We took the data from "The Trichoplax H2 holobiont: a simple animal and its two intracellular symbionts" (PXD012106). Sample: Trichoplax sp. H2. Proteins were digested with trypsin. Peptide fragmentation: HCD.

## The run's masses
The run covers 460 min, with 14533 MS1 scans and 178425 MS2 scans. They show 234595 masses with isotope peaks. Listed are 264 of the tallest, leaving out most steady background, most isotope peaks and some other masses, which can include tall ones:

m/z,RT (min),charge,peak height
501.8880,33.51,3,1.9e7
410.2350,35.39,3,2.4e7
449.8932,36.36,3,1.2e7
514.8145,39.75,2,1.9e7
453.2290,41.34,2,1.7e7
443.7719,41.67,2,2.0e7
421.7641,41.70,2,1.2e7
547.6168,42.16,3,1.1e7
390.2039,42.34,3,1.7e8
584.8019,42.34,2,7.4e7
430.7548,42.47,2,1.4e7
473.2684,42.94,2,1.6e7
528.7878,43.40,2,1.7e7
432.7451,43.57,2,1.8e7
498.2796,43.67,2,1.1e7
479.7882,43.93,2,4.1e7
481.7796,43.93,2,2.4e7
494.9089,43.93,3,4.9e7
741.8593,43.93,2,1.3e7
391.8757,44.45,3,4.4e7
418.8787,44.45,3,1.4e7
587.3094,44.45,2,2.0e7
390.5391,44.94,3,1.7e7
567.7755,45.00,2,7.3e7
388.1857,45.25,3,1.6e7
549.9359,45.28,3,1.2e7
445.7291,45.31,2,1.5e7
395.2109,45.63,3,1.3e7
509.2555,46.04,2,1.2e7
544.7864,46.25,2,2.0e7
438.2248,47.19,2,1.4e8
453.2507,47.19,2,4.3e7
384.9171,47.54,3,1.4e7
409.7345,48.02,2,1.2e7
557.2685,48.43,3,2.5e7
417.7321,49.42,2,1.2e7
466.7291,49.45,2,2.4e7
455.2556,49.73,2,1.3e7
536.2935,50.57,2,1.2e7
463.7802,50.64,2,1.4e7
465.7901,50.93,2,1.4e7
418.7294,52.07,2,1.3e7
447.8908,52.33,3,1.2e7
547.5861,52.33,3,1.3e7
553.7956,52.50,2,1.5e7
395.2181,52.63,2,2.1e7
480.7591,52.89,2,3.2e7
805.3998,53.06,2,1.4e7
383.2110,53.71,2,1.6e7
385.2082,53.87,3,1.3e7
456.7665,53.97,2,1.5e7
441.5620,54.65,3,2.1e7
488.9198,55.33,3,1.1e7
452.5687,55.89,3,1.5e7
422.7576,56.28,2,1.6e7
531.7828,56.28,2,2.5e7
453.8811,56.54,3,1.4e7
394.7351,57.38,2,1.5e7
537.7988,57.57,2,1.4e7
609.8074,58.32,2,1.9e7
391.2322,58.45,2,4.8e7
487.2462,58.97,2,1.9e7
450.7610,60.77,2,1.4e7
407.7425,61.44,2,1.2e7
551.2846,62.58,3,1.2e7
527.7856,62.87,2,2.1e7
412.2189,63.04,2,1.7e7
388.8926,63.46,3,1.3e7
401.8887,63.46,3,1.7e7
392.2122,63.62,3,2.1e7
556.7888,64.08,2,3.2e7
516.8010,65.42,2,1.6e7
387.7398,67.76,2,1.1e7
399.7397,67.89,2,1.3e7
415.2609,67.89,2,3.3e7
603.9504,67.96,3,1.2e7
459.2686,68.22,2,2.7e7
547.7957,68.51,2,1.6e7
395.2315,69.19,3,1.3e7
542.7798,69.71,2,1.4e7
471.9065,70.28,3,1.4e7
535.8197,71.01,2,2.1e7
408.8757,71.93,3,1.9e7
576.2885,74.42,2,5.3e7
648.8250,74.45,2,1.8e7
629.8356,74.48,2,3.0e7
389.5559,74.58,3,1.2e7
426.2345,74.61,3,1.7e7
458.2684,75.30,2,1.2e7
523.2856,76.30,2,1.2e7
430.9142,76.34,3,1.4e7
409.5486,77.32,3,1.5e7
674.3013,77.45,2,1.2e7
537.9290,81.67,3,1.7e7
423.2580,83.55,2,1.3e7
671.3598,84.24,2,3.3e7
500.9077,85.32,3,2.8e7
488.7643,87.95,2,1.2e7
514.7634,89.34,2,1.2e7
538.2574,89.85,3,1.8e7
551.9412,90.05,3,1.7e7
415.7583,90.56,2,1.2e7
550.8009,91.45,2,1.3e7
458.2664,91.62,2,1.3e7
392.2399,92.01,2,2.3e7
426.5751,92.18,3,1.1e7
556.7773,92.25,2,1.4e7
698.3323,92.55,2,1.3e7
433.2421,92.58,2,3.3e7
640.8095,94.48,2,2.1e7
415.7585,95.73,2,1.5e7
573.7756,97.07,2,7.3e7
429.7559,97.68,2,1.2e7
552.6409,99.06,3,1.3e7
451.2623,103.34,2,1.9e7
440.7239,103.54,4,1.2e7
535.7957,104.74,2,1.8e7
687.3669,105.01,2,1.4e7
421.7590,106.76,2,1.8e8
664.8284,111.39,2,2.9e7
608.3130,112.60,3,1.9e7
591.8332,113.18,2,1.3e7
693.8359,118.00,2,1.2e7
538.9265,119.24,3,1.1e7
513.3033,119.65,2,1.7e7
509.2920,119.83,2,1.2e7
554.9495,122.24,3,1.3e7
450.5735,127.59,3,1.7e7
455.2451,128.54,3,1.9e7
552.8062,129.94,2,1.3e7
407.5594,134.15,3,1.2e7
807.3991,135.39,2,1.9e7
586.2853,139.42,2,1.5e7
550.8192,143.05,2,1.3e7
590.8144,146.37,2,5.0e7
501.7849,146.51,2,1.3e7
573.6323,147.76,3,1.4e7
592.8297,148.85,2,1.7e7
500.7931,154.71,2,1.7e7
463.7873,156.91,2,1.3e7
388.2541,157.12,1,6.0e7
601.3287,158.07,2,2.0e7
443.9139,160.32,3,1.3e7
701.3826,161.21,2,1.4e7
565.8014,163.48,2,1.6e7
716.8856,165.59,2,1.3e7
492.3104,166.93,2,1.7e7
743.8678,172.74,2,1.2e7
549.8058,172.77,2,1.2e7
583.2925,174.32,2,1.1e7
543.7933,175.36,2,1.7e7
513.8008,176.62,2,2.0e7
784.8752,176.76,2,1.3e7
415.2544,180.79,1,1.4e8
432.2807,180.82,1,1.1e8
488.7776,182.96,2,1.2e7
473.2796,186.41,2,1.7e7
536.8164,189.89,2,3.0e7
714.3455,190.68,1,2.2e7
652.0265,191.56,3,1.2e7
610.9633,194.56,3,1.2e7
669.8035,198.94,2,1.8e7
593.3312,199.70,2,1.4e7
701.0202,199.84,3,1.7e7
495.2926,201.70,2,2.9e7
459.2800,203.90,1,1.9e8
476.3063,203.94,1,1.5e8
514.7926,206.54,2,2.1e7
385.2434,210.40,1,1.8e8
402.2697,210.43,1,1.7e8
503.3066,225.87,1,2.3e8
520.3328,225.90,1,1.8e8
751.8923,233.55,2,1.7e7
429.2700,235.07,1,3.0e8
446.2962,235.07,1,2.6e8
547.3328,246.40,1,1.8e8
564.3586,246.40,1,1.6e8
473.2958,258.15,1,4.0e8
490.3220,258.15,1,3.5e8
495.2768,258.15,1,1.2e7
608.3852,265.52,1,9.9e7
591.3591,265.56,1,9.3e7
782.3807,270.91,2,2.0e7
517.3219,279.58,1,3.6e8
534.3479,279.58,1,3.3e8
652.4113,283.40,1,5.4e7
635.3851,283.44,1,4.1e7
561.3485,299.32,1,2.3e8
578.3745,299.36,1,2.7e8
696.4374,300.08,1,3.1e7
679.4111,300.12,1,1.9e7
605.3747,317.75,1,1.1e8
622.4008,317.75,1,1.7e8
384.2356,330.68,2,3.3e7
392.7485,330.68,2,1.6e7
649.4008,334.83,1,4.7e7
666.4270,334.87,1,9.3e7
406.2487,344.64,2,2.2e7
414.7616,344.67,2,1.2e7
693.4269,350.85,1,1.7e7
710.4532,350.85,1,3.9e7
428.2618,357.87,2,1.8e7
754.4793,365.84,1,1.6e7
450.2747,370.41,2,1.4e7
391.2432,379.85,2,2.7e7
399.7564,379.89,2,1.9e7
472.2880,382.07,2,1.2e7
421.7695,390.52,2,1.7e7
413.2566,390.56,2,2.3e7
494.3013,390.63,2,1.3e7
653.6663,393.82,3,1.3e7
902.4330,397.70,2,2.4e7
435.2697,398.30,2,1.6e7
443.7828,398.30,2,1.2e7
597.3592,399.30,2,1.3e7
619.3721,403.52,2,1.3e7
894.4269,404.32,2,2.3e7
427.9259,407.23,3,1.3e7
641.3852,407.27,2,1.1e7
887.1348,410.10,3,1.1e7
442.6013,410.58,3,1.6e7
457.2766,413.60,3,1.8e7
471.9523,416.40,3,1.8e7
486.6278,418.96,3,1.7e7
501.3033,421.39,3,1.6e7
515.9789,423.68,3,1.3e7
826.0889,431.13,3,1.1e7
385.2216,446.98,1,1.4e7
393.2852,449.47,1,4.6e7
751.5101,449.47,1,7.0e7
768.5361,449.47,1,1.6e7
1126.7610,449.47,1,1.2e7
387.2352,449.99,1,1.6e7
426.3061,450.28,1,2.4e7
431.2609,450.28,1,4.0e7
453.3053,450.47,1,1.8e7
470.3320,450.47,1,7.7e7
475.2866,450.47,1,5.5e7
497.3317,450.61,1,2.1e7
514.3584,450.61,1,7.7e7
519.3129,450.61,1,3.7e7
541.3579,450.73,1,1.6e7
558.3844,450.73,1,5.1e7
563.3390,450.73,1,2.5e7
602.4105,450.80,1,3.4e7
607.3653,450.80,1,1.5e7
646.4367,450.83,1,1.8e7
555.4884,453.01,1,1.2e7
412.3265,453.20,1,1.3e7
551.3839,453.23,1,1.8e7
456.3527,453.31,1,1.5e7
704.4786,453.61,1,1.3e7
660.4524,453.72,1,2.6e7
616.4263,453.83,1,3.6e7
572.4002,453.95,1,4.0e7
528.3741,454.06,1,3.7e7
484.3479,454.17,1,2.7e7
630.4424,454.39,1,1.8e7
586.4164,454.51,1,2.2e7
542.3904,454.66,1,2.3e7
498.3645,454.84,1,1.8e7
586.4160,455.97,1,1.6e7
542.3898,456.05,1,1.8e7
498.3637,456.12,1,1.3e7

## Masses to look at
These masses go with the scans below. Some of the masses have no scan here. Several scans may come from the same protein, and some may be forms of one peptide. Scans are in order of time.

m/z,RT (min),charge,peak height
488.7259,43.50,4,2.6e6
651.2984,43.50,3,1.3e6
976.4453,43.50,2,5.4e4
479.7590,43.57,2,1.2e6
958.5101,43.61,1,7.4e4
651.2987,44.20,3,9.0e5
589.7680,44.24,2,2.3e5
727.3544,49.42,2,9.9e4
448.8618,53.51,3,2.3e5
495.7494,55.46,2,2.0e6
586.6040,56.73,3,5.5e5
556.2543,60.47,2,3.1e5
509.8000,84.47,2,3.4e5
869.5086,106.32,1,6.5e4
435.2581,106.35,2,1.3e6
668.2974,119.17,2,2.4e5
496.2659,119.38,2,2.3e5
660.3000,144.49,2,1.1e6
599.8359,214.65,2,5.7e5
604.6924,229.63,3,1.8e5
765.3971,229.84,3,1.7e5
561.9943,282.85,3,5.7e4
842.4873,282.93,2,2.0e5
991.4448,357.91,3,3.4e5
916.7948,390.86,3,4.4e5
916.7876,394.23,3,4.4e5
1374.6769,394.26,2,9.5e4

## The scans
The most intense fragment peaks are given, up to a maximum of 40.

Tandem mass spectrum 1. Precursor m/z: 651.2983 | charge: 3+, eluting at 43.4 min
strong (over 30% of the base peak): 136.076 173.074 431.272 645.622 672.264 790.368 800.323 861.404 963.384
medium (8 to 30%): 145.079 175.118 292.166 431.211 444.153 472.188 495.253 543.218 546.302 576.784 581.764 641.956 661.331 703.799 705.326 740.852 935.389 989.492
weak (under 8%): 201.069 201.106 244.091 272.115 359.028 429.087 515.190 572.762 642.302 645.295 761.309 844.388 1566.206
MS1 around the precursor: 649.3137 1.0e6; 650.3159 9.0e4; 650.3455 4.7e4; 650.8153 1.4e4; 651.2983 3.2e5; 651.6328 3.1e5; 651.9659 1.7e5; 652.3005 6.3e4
Labelled peaks: 175.118 y1 | 431.272 y3 | 546.302 y4 | 661.331 y5 | 790.368 y6 | 861.404 y7 | 989.492 y8 | 495.253 y8++ | 576.784 y9++ | 740.852 y12++ | 472.188 b4 | 543.218 b5 | 672.264 b6 | 800.323 b7 | 963.384 b8 | 581.764 b10++ | 703.799 b12++ | 761.309 b13++ | 572.762 b10-H2O++ | 935.389 a8 | 645.295 parent-H2O+++ | 645.622 parent-NH3+++ | 292.166 int. YK | 136.076 immonium Y
Top hit: M[Oxidation]VNE[Dehydrated]AEQYKAEDDKQR, probability 85%; alternatively another sequence or form, probability 15%
Source protein: Heat shock cognate protein 70 (TRIADDRAFT_38294, B3S8M5, Trichoplax adhaerens)

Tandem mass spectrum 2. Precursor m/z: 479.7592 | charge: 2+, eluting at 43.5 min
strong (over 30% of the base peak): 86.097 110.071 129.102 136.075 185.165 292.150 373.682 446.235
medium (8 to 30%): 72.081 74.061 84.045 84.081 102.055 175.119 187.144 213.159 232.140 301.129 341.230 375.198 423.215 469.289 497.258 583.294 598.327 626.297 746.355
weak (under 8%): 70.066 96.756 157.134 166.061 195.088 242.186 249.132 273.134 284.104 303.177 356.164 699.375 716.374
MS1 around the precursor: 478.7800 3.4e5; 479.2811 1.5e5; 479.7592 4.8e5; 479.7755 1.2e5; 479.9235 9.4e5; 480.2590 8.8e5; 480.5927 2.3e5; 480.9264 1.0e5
Labelled peaks: 175.119 y1 | 375.198 y3 | 446.235 y4 | 583.294 y5 | 292.150 y5++ | 746.355 y6 | 373.682 y6++ | 423.215 y7++ | 213.159 b2 | 185.165 a2 | 273.134 int. YH-CO | 301.129 int. YH | 72.081 immonium V | 84.045 immonium E-H2O | 86.097 immonium L/I | 102.055 immonium E | 110.071 immonium H | 136.075 immonium Y
Top hit: LVYHAAER, probability 99%
Source protein: acetyl-CoA C-acyltransferase (TRIADDRAFT_50073, B3RSZ4, Trichoplax adhaerens)

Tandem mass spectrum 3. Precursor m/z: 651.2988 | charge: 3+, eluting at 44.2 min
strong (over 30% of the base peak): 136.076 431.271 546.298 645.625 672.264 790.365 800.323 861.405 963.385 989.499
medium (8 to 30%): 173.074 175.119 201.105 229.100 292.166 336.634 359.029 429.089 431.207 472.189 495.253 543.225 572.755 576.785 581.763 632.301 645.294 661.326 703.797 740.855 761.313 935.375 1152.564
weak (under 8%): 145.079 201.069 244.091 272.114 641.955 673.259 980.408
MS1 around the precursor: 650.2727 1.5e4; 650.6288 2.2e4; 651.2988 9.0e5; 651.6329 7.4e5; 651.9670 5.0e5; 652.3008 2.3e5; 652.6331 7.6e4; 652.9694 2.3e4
Same precursor as scan 1. Shared peaks include that scan's y4, y5, y6, y7, y8, y8++, y9++ and y12++.
Labelled peaks: 175.119 y1 | 431.271 y3 | 546.298 y4 | 661.326 y5 | 790.365 y6 | 861.405 y7 | 431.207 y7++ | 989.499 y8 | 495.253 y8++ | 1152.564 y9 | 576.785 y9++ | 740.855 y12++ | 472.189 b4 | 543.225 b5 | 672.264 b6 | 800.323 b7 | 963.385 b8 | 581.763 b10++ | 703.797 b12++ | 761.313 b13++ | 632.301 y10-NH3++ | 229.100 b2-H2O | 572.755 b10-H2O++ | 645.294 parent-H2O+++ | 645.625 parent-NH3+++ | 292.166 int. YK | 136.076 immonium Y
Top hit: M[Oxidation]VNE[Dehydrated]AEQYKAEDDKQR, probability 75%; alternatively another sequence or form, probability 25%
Source protein: Heat shock cognate protein 70 (TRIADDRAFT_38294, B3S8M5, Trichoplax adhaerens), if the peptide is right

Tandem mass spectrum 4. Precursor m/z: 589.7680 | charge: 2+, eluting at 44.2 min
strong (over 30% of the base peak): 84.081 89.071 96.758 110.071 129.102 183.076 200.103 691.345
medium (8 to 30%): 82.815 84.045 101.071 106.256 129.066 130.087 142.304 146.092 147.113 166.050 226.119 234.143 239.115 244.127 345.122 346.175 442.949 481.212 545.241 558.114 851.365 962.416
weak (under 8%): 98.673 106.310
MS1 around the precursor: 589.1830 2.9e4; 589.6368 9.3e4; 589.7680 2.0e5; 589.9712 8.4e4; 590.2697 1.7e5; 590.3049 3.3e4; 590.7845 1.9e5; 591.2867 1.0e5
Labelled peaks: 147.113 y1 | 234.143 y2 | 691.345 y6 | 346.175 y6++ | 851.365 y7 | 200.103 b2 | 129.102 y1-H2O | 130.087 y1-NH3 | 962.416 y8-NH3 | 481.212 y8-H2O++ | 545.241 y9-H2O++ | 183.076 b2-NH3 | 345.122 int. C[Carbamidomethyl]PS | 84.045 immonium Q-NH3 | 84.081 immonium K-NH3 | 101.071 immonium Q
Top hit: AQQC[Carbamidomethyl]PSC[Carbamidomethyl]LSK, probability 99%
Source protein: Non-structural maintenance of chromosomes element 1 homolog (TRIADDRAFT_57981, B3S2D3, Trichoplax adhaerens)

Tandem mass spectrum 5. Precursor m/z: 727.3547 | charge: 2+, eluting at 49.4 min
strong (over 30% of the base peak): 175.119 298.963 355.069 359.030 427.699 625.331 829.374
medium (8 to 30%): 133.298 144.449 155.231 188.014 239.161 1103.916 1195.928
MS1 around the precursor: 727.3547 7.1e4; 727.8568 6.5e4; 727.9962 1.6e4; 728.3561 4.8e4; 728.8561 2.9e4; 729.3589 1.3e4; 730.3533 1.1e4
Labelled peaks: 175.119 y1 | 625.331 y5 | 829.374 b7
Top hit: VSRNEQDSYSIR, probability 60%; alternatively another sequence or form, probability 40%
Source protein: acetyl-CoA C-acyltransferase (TRIADDRAFT_50073, B3RSZ4, Trichoplax adhaerens), if the peptide is right

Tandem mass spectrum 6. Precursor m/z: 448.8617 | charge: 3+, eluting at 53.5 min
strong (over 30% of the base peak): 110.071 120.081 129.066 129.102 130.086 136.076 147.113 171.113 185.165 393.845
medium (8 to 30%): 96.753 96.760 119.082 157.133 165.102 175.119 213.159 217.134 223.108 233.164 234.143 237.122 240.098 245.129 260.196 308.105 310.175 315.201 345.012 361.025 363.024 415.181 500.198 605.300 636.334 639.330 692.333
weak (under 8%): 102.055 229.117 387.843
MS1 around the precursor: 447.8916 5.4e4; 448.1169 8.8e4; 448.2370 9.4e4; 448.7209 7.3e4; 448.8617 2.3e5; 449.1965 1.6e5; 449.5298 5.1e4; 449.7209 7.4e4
Labelled peaks: 147.113 y1 | 310.175 y2 | 605.300 y5 | 692.333 y6 | 500.198 y8++ | 415.181 y10+++ | 129.102 y1-H2O | 130.086 y1-NH3 | 171.113 a2 | 110.071 immonium H | 120.081 immonium F | 136.076 immonium Y
Top hit: TPFC[Carbamidomethyl]M[Oxidation]SGTHYK, probability 99%
Source protein: acetyl-CoA C-acyltransferase (TRIADDRAFT_50073, B3RSZ4, Trichoplax adhaerens)

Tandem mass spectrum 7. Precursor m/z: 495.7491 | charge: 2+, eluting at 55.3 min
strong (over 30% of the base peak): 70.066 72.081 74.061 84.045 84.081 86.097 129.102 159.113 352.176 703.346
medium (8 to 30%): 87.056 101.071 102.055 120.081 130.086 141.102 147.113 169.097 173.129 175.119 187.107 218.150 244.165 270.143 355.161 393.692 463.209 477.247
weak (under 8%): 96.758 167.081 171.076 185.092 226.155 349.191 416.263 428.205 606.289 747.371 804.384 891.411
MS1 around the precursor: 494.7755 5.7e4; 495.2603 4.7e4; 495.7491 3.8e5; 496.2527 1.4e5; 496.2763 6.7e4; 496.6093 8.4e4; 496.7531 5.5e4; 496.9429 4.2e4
Labelled peaks: 147.113 y1 | 218.150 y2 | 349.191 y3 | 477.247 y4 | 606.289 y5 | 703.346 y6 | 352.176 y6++ | 804.384 y7 | 891.411 y8 | 187.107 b2 | 129.102 y1-H2O | 130.086 y1-NH3 | 393.692 y7-H2O++ | 169.097 b2-H2O | 270.143 b3-H2O | 159.113 a2 | 355.161 int. PEQ | 70.066 immonium P | 72.081 immonium V | 74.061 immonium T | 84.045 immonium E-H2O | 84.081 immonium K-NH3 | 101.071 immonium Q | 102.055 immonium E
Top hit: VSTPEQMAK, probability 99%
Source protein: acetyl-CoA C-acyltransferase (TRIADDRAFT_50073, B3RSZ4, Trichoplax adhaerens)

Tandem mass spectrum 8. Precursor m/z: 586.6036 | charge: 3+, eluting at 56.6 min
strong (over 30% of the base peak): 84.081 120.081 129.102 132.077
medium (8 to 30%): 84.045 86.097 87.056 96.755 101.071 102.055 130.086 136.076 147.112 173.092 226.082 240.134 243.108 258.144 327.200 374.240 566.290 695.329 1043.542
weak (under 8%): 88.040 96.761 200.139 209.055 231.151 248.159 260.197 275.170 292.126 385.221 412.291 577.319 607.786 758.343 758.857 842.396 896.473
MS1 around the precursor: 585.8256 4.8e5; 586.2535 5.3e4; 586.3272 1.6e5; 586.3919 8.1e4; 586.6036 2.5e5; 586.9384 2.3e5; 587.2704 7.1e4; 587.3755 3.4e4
Labelled peaks: 147.112 y1 | 275.170 y2 | 566.290 y4 | 695.329 y5 | 842.396 y6 | 607.786 y9++ | 758.343 y12++ | 243.108 b2 | 129.102 y1-H2O | 130.086 y1-NH3 | 258.144 y2-NH3 | 226.082 b2-NH3 | 87.056 a1 | 84.045 immonium E-H2O | 84.081 immonium K-NH3 | 88.040 immonium D | 101.071 immonium Q | 102.055 immonium E | 120.081 immonium F | 136.076 immonium Y
Top hit: NQTAEKDEFEYQQK, probability 99%
Source protein: Heat shock cognate protein 70 (TRIADDRAFT_38294, B3S8M5, Trichoplax adhaerens)

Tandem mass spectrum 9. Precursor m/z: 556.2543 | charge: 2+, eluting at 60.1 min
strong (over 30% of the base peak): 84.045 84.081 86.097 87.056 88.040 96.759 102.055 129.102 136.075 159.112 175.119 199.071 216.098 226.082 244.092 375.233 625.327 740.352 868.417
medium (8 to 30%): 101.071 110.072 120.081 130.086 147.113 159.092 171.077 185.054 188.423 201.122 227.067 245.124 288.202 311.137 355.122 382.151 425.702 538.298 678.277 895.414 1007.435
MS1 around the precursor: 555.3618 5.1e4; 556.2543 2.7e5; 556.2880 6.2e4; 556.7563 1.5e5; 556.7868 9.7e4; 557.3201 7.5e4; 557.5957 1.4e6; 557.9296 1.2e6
Labelled peaks: 175.119 y1 | 288.202 y2 | 375.233 y3 | 538.298 y4 | 625.327 y5 | 740.352 y6 | 868.417 y7 | 244.092 b2 | 425.702 y7-H2O++ | 226.082 b2-H2O | 227.067 b2-NH3 | 355.122 b3-NH3 | 87.056 a1 | 216.098 a2 | 201.122 int. SI | 84.045 immonium E-H2O | 86.097 immonium L/I | 88.040 immonium D | 101.071 immonium Q | 102.055 immonium E | 136.075 immonium Y
Top hit: NEQDSYSIR, probability 99%
Source protein: acetyl-CoA C-acyltransferase (TRIADDRAFT_50073, B3RSZ4, Trichoplax adhaerens)

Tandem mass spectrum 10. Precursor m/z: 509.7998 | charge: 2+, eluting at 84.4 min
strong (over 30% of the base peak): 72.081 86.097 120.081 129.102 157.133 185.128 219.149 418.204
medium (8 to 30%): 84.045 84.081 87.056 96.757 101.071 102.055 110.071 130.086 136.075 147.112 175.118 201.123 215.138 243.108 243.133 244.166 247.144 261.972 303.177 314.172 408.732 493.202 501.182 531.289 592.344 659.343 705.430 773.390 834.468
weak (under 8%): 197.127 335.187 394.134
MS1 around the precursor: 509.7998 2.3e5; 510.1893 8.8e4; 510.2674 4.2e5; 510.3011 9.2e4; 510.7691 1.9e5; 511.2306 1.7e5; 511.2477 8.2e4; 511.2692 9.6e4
Labelled peaks: 147.112 y1 | 244.166 y2 | 592.344 y5 | 705.430 y6 | 834.468 y7 | 185.128 b2 | 314.172 b3 | 129.102 y1-H2O | 130.086 y1-NH3 | 408.732 y7-H2O++ | 157.133 a2 | 84.045 immonium E-H2O | 84.081 immonium K-NH3 | 86.097 immonium L/I | 102.055 immonium E | 136.075 immonium Y
Top hit: ALELGYKPK, probability 99%
Source protein: acetyl-CoA C-acyltransferase (TRIADDRAFT_50073, B3RSZ4, Trichoplax adhaerens)

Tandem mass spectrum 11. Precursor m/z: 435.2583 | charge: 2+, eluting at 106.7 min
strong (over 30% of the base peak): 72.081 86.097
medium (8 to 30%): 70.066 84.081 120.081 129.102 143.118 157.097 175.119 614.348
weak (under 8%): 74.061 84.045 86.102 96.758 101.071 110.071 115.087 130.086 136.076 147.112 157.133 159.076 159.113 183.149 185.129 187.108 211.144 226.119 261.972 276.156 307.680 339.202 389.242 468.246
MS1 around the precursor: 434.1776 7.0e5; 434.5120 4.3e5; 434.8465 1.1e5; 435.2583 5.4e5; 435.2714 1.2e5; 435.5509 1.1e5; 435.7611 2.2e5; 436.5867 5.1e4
Labelled peaks: 147.112 y1 | 276.156 y2 | 389.242 y3 | 614.348 y5 | 307.680 y5++ | 157.097 b2 | 130.086 y1-NH3 | 129.102 a2 | 226.119 int. PQ | 339.202 int. PQL | 468.246 int. PQLE | 70.066 immonium P | 72.081 immonium V | 84.045 immonium E-H2O | 84.081 immonium K-NH3 | 86.097 immonium L/I | 101.071 immonium Q
Top hit: VGVPQLEK, probability 99%
Source protein: acetyl-CoA C-acyltransferase (TRIADDRAFT_50073, B3RSZ4, Trichoplax adhaerens)

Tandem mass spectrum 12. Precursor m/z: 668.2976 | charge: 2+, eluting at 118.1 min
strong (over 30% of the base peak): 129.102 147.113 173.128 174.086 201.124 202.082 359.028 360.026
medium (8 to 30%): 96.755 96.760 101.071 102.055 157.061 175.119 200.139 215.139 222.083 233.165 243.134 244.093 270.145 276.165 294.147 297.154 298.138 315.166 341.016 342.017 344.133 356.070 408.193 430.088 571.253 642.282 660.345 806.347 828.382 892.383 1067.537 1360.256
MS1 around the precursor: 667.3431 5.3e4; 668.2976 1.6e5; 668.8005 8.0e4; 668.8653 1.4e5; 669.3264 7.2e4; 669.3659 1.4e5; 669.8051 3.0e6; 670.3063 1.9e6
Labelled peaks: 147.113 y1 | 294.147 y2 | 408.193 y3 | 571.253 y4 | 642.282 y5 | 892.383 y7 | 202.082 b2 | 315.166 b3 | 129.102 y1-H2O | 828.382 y7-CH4SO | 297.154 b3-H2O | 298.138 b3-NH3 | 174.086 a2 | 102.055 immonium E
Top hit: NSLESYAYNM[Oxidation]K, probability 99%
Source protein: Heat shock cognate protein 70 (TRIADDRAFT_38294, B3S8M5, Trichoplax adhaerens)

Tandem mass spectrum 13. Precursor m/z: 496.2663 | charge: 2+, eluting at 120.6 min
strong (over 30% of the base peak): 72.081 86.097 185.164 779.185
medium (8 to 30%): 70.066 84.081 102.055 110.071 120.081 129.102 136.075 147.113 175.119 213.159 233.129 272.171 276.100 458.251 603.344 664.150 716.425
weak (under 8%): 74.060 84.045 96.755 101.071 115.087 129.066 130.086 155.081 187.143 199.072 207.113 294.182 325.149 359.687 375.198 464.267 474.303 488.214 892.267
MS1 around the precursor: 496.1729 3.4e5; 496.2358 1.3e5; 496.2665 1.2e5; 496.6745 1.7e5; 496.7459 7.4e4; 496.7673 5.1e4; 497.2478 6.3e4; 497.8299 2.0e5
Labelled peaks: 175.119 y1 | 474.303 y4 | 603.344 y5 | 716.425 y6 | 129.066 b2 | 276.100 b3 | 101.071 a2 | 464.267 parent-CH4SO++ | 185.164 int. LV-CO | 213.159 int. LV | 72.081 immonium V | 84.045 immonium E-H2O | 86.097 immonium L/I | 102.055 immonium E
Top hit: GAM[Oxidation]IELVSR, probability 99%
Source protein: acetyl-CoA C-acyltransferase (TRIADDRAFT_50073, B3RSZ4, Trichoplax adhaerens)

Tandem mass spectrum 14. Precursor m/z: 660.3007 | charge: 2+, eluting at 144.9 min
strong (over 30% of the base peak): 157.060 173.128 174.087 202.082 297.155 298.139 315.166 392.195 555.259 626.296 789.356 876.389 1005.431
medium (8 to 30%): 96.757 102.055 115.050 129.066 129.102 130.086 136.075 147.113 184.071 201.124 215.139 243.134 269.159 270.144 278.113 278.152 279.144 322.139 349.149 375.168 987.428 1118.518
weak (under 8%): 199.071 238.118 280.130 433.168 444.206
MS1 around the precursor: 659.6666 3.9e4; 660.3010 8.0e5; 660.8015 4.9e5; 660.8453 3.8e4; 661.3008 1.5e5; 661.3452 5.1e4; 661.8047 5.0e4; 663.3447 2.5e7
Against scan 12, the neutral mass is about 15.99 Da lighter. Shared peaks include scan 12's b2, b3 and y1. Moved by the same mass: that scan's y2 to 278.152, y3 to 392.195, y4 to 555.259, y5 to 626.296, y7 to 876.389.
Labelled peaks: 147.113 y1 | 278.152 y2 | 392.195 y3 | 555.259 y4 | 626.296 y5 | 789.356 y6 | 876.389 y7 | 1005.431 y8 | 1118.518 y9 | 202.082 b2 | 315.166 b3 | 444.206 b4 | 129.102 y1-H2O | 130.086 y1-NH3 | 375.168 y3-NH3 | 987.428 y8-H2O | 184.071 b2-H2O | 297.155 b3-H2O | 298.139 b3-NH3 | 174.087 a2 | 173.128 int. SL-CO | 201.124 int. SL | 215.139 int. LE-CO | 243.134 int. LE | 278.113 int. YN | 322.139 int. SYA | 349.149 int. AYN | 102.055 immonium E | 136.075 immonium Y
Top hit: NSLESYAYNMK, probability 99%
Source protein: Heat shock cognate protein 70 (TRIADDRAFT_38294, B3S8M5, Trichoplax adhaerens)

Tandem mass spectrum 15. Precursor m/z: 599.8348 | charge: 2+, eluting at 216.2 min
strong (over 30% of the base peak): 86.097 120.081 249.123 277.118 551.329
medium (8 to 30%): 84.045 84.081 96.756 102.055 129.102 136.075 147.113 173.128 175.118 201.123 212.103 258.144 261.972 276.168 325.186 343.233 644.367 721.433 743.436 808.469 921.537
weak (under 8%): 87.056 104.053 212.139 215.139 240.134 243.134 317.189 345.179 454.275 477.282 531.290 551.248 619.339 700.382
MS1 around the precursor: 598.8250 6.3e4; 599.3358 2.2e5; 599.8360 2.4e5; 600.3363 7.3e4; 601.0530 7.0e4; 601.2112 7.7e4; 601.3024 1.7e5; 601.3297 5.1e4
Labelled peaks: 175.118 y1 | 317.189 y3 | 531.290 y5 | 644.367 y6 | 743.436 y7 | 325.186 int. PNI | 86.097 immonium L/I | 87.056 immonium N | 104.053 immonium M
Top hit: MPNIVLVDAAR, probability 99%
Source protein: acetyl-CoA C-acyltransferase (TRIADDRAFT_50073, B3RSZ4, Trichoplax adhaerens)

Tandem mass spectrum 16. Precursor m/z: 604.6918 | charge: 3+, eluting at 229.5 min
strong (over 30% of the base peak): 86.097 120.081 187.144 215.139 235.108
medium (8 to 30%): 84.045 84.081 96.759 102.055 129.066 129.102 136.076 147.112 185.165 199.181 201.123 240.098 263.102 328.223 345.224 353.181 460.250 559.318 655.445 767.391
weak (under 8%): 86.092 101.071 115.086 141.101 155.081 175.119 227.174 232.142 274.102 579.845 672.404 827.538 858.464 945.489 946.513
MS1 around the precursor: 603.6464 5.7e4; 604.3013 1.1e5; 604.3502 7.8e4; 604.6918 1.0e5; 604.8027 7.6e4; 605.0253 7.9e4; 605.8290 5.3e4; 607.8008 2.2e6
Labelled peaks: 147.112 y1 | 655.445 y6 | 328.223 y6++ | 827.538 y8 | 579.845 y11++ | 129.102 y1-H2O | 240.098 b2-H2O | 353.181 b3-H2O | 102.055 a1 | 84.045 immonium E-H2O | 84.081 immonium K-NH3 | 86.097 immonium L/I | 101.071 immonium Q | 136.076 immonium Y
Top hit: EQLLLGPAYATPAVLKK, probability 90%
Source protein: acetyl-CoA C-acyltransferase (TRIADDRAFT_50073, B3RSZ4, Trichoplax adhaerens)

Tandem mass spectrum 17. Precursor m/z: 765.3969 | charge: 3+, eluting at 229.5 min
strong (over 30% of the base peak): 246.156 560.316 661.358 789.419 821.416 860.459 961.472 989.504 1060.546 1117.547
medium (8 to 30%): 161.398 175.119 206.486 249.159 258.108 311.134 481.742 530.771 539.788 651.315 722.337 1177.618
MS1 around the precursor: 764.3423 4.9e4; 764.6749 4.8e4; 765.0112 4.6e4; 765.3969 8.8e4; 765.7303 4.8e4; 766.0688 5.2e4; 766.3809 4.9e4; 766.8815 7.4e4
Labelled peaks: 175.119 y1 | 246.156 y2 | 560.316 y5 | 661.358 y6 | 789.419 y7 | 860.459 y8 | 989.504 y9 | 1117.547 y10 | 651.315 b6 | 722.337 b7 | 821.416 b8 | 539.788 b11++ | 1177.618 b12 | 1060.546 b21++ | 961.472 b10-H2O | 530.771 b11-H2O++ | 258.108 int. QE
Top hit: DALDHVAVGTVVQEAQTSNIAR, probability 99%
Source protein: acetyl-CoA C-acyltransferase (TRIADDRAFT_50073, B3RSZ4, Trichoplax adhaerens)

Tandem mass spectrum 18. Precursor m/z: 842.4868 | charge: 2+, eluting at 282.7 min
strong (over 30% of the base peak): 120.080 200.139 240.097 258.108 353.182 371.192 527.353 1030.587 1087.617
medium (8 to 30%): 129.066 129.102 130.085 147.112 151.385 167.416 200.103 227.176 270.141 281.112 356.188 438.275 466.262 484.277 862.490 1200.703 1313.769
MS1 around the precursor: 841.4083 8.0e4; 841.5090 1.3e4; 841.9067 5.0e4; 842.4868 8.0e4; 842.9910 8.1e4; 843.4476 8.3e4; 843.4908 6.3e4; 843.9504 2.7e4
Labelled peaks: 147.112 y1 | 527.353 y5 | 862.490 y8 | 1030.587 y10 | 1087.617 y11 | 1200.703 y12 | 1313.769 y13 | 258.108 b2 | 371.192 b3 | 484.277 b4 | 129.102 y1-H2O | 130.085 y1-NH3 | 240.097 b2-H2O | 353.182 b3-H2O | 466.262 b4-H2O | 227.176 int. LL
Top hit: EQLLLGPAYATPAVLK, probability 99%
Source protein: acetyl-CoA C-acyltransferase (TRIADDRAFT_50073, B3RSZ4, Trichoplax adhaerens)

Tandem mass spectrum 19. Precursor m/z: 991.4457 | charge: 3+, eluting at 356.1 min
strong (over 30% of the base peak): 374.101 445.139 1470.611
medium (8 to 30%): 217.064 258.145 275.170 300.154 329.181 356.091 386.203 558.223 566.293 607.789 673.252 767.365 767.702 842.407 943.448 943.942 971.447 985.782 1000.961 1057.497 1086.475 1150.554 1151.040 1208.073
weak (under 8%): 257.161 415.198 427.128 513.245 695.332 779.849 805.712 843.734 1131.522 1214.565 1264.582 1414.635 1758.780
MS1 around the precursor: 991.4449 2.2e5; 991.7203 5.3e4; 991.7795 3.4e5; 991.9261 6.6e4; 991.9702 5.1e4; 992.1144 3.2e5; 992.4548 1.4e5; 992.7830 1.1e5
Relative to scan 8, the neutral mass is about 1214.53 Da heavier. The peaks in common include scan 8's y2, y4, y5, y6 and y9++.
Labelled peaks: 275.170 y2 | 566.293 y4 | 695.332 y5 | 842.407 y6 | 971.447 y7 | 1086.475 y8 | 1214.565 y9 | 607.789 y9++ | 1414.635 y11 | 943.448 y15++ | 1000.961 y16++ | 1057.497 y17++ | 1150.554 y18++ | 1208.073 y19++ | 1264.582 y20++ | 374.101 b3 | 445.139 b4 | 558.223 b5 | 673.252 b6 | 779.849 b13++ | 1758.780 b15 | 943.942 b16++ | 257.161 y2-H2O | 258.145 y2-NH3 | 386.203 y3-NH3 | 356.091 b3-H2O | 427.128 b4-H2O | 217.064 a2 | 985.782 parent-NH3+++ | 300.154 int. ALD | 329.181 int. AEK | 415.198 int. LDW
Top hit: C[Pyro-carbamidomethyl]TEALDWLDKNQTAEKDEFEYQQK, probability 70%; alternatively another sequence or form, probability 30%
Source protein: Heat shock cognate protein 70 (TRIADDRAFT_38294, B3S8M5, Trichoplax adhaerens), if the peptide is right

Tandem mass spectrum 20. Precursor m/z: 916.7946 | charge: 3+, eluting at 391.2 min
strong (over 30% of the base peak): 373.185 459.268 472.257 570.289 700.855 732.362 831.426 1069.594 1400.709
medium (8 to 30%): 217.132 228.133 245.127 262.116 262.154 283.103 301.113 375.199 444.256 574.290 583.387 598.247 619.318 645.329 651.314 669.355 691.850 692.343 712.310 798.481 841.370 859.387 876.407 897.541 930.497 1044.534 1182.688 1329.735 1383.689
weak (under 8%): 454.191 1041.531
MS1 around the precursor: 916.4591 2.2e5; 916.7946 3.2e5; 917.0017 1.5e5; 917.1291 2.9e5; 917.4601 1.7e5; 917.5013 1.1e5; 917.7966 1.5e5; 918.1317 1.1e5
Labelled peaks: 459.268 y4 | 574.290 y5 | 645.329 y6 | 732.362 y7 | 831.426 y8 | 930.497 y9 | 1044.534 y10 | 1400.709 y14 | 700.855 y14++ | 301.113 b3 | 876.407 b8 | 1383.689 y14-NH3 | 691.850 y14-H2O++ | 692.343 y14-NH3++ | 283.103 b3-H2O | 598.247 b6-H2O | 712.310 b7-NH3 | 859.387 b8-NH3 | 217.132 int. FP-CO | 228.133 int. NL | 245.127 int. FP | 373.185 int. PFQ | 375.199 int. FQV | 472.257 int. PFQV | 570.289 int. PGTTNV
Top hit: EGNLSDLFPFQVPGTTNVVSADNGIR selected as M+1, probability 90%
Source protein: acetyl-CoA C-acyltransferase (TRIADDRAFT_50073, B3RSZ4, Trichoplax adhaerens)

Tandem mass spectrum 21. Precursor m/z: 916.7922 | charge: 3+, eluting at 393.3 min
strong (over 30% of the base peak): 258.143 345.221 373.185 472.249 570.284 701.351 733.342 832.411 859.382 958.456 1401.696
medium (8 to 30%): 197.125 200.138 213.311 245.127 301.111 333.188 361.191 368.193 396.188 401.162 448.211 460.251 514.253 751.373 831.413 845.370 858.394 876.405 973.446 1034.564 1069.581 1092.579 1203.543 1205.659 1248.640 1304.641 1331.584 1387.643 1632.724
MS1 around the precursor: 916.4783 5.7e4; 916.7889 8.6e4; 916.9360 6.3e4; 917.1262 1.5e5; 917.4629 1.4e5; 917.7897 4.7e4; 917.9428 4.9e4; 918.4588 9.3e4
Labelled peaks: 345.221 y3 | 460.251 y4 | 733.342 y7 | 832.411 y8 | 1304.641 y13 | 1401.696 y14 | 701.351 y14++ | 301.111 b3 | 876.405 b8 | 973.446 b9 | 514.253 y10-H2O++ | 396.188 b4-H2O | 858.394 b8-H2O | 859.382 b8-NH3 | 197.125 int. VP | 245.127 int. FP | 258.143 int. VSA | 373.185 int. PFQ | 401.162 int. DN[Deamidated]GI | 472.249 int. PFQV | 570.284 int. PGTTNV
Top hit: EGNLSDLFPFQVPGTTNVVSADN[Deamidated]GIR, probability 90%
Source protein: acetyl-CoA C-acyltransferase (TRIADDRAFT_50073, B3RSZ4, Trichoplax adhaerens)

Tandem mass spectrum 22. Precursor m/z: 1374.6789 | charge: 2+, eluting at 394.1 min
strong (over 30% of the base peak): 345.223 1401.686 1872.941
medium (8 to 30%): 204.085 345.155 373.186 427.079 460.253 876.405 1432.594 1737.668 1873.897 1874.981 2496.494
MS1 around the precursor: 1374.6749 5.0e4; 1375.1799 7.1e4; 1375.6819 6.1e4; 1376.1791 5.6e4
The same neutral mass as scan 21, in a different charge state. Shared peaks include that scan's b8, y3, y4 and y14.
Labelled peaks: 345.223 y3 | 460.253 y4 | 1401.686 y14 | 1872.941 y18 | 876.405 b8 | 373.186 int. PFQ
Top hit: EGNLSDLFPFQVPGTTNVVSADN[Deamidated]GIR, probability 60%; alternatively another sequence or form, probability 40%
Source protein: acetyl-CoA C-acyltransferase (TRIADDRAFT_50073, B3RSZ4, Trichoplax adhaerens), if the peptide is right

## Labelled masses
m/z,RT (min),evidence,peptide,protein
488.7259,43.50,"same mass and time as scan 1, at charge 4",M[Oxidation]VNE[Dehydrated]AEQYKAEDDKQR,Heat shock cognate protein 70 (B3S8M5)
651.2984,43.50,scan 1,M[Oxidation]VNE[Dehydrated]AEQYKAEDDKQR,Heat shock cognate protein 70 (B3S8M5)
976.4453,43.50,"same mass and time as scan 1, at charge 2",M[Oxidation]VNE[Dehydrated]AEQYKAEDDKQR,Heat shock cognate protein 70 (B3S8M5)
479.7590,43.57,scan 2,LVYHAAER,acetyl-CoA C-acyltransferase (B3RSZ4)
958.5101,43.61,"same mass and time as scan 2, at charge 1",LVYHAAER,acetyl-CoA C-acyltransferase (B3RSZ4)
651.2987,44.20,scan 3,M[Oxidation]VNE[Dehydrated]AEQYKAEDDKQR (uncertain),"Heat shock cognate protein 70 (B3S8M5), if the peptide is right"
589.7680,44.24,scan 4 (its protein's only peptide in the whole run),AQQC[Carbamidomethyl]PSC[Carbamidomethyl]LSK,Non-structural maintenance of chromosomes element 1 homolog (B3S2D3) (rests on one peptide)
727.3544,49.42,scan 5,VSRNEQDSYSIR (uncertain),"acetyl-CoA C-acyltransferase (B3RSZ4), if the peptide is right"
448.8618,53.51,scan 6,TPFC[Carbamidomethyl]M[Oxidation]SGTHYK,acetyl-CoA C-acyltransferase (B3RSZ4)
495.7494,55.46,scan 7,VSTPEQMAK,acetyl-CoA C-acyltransferase (B3RSZ4)
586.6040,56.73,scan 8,NQTAEKDEFEYQQK,Heat shock cognate protein 70 (B3S8M5)
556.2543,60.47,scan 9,NEQDSYSIR,acetyl-CoA C-acyltransferase (B3RSZ4)
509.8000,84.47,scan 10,ALELGYKPK,acetyl-CoA C-acyltransferase (B3RSZ4)
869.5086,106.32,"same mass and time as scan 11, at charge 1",VGVPQLEK,acetyl-CoA C-acyltransferase (B3RSZ4)
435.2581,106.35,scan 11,VGVPQLEK,acetyl-CoA C-acyltransferase (B3RSZ4)
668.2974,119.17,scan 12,NSLESYAYNM[Oxidation]K,Heat shock cognate protein 70 (B3S8M5)
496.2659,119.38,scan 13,GAM[Oxidation]IELVSR,acetyl-CoA C-acyltransferase (B3RSZ4)
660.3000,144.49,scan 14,NSLESYAYNMK,Heat shock cognate protein 70 (B3S8M5)
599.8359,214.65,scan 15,MPNIVLVDAAR,acetyl-CoA C-acyltransferase (B3RSZ4)
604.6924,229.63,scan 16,EQLLLGPAYATPAVLKK,acetyl-CoA C-acyltransferase (B3RSZ4)
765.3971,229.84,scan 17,DALDHVAVGTVVQEAQTSNIAR,acetyl-CoA C-acyltransferase (B3RSZ4)
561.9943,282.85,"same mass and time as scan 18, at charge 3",EQLLLGPAYATPAVLK,acetyl-CoA C-acyltransferase (B3RSZ4)
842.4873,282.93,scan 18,EQLLLGPAYATPAVLK,acetyl-CoA C-acyltransferase (B3RSZ4)
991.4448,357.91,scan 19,C[Pyro-carbamidomethyl]TEALDWLDKNQTAEKDEFEYQQK (uncertain),"Heat shock cognate protein 70 (B3S8M5), if the peptide is right"
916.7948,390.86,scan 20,EGNLSDLFPFQVPGTTNVVSADNGIR selected as M+1,acetyl-CoA C-acyltransferase (B3RSZ4)
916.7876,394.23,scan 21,EGNLSDLFPFQVPGTTNVVSADN[Deamidated]GIR,acetyl-CoA C-acyltransferase (B3RSZ4)
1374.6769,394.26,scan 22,EGNLSDLFPFQVPGTTNVVSADN[Deamidated]GIR (uncertain),"acetyl-CoA C-acyltransferase (B3RSZ4), if the peptide is right"

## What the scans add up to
- Scans 1, 8, 12 and 14: 3 peptides of Heat shock cognate protein 70 (TRIADDRAFT_38294, B3S8M5, Trichoplax adhaerens). These scans cover residues 518-533, 540-550 and 584-597 of its 659 residues. Scans 3 and 19 may belong here too.
- Scans 2, 6, 7, 9, 10, 11, 13, 15, 16, 17, 18, 20 and 21: 12 peptides of acetyl-CoA C-acyltransferase (TRIADDRAFT_50073, B3RSZ4, Trichoplax adhaerens). These scans cover residues 1-22, 32-40, 46-67, 189-197, 208-242, 277-285, 300-316, 360-367 and 388-395 of its 426 residues. Scans 5 and 22 may belong here too.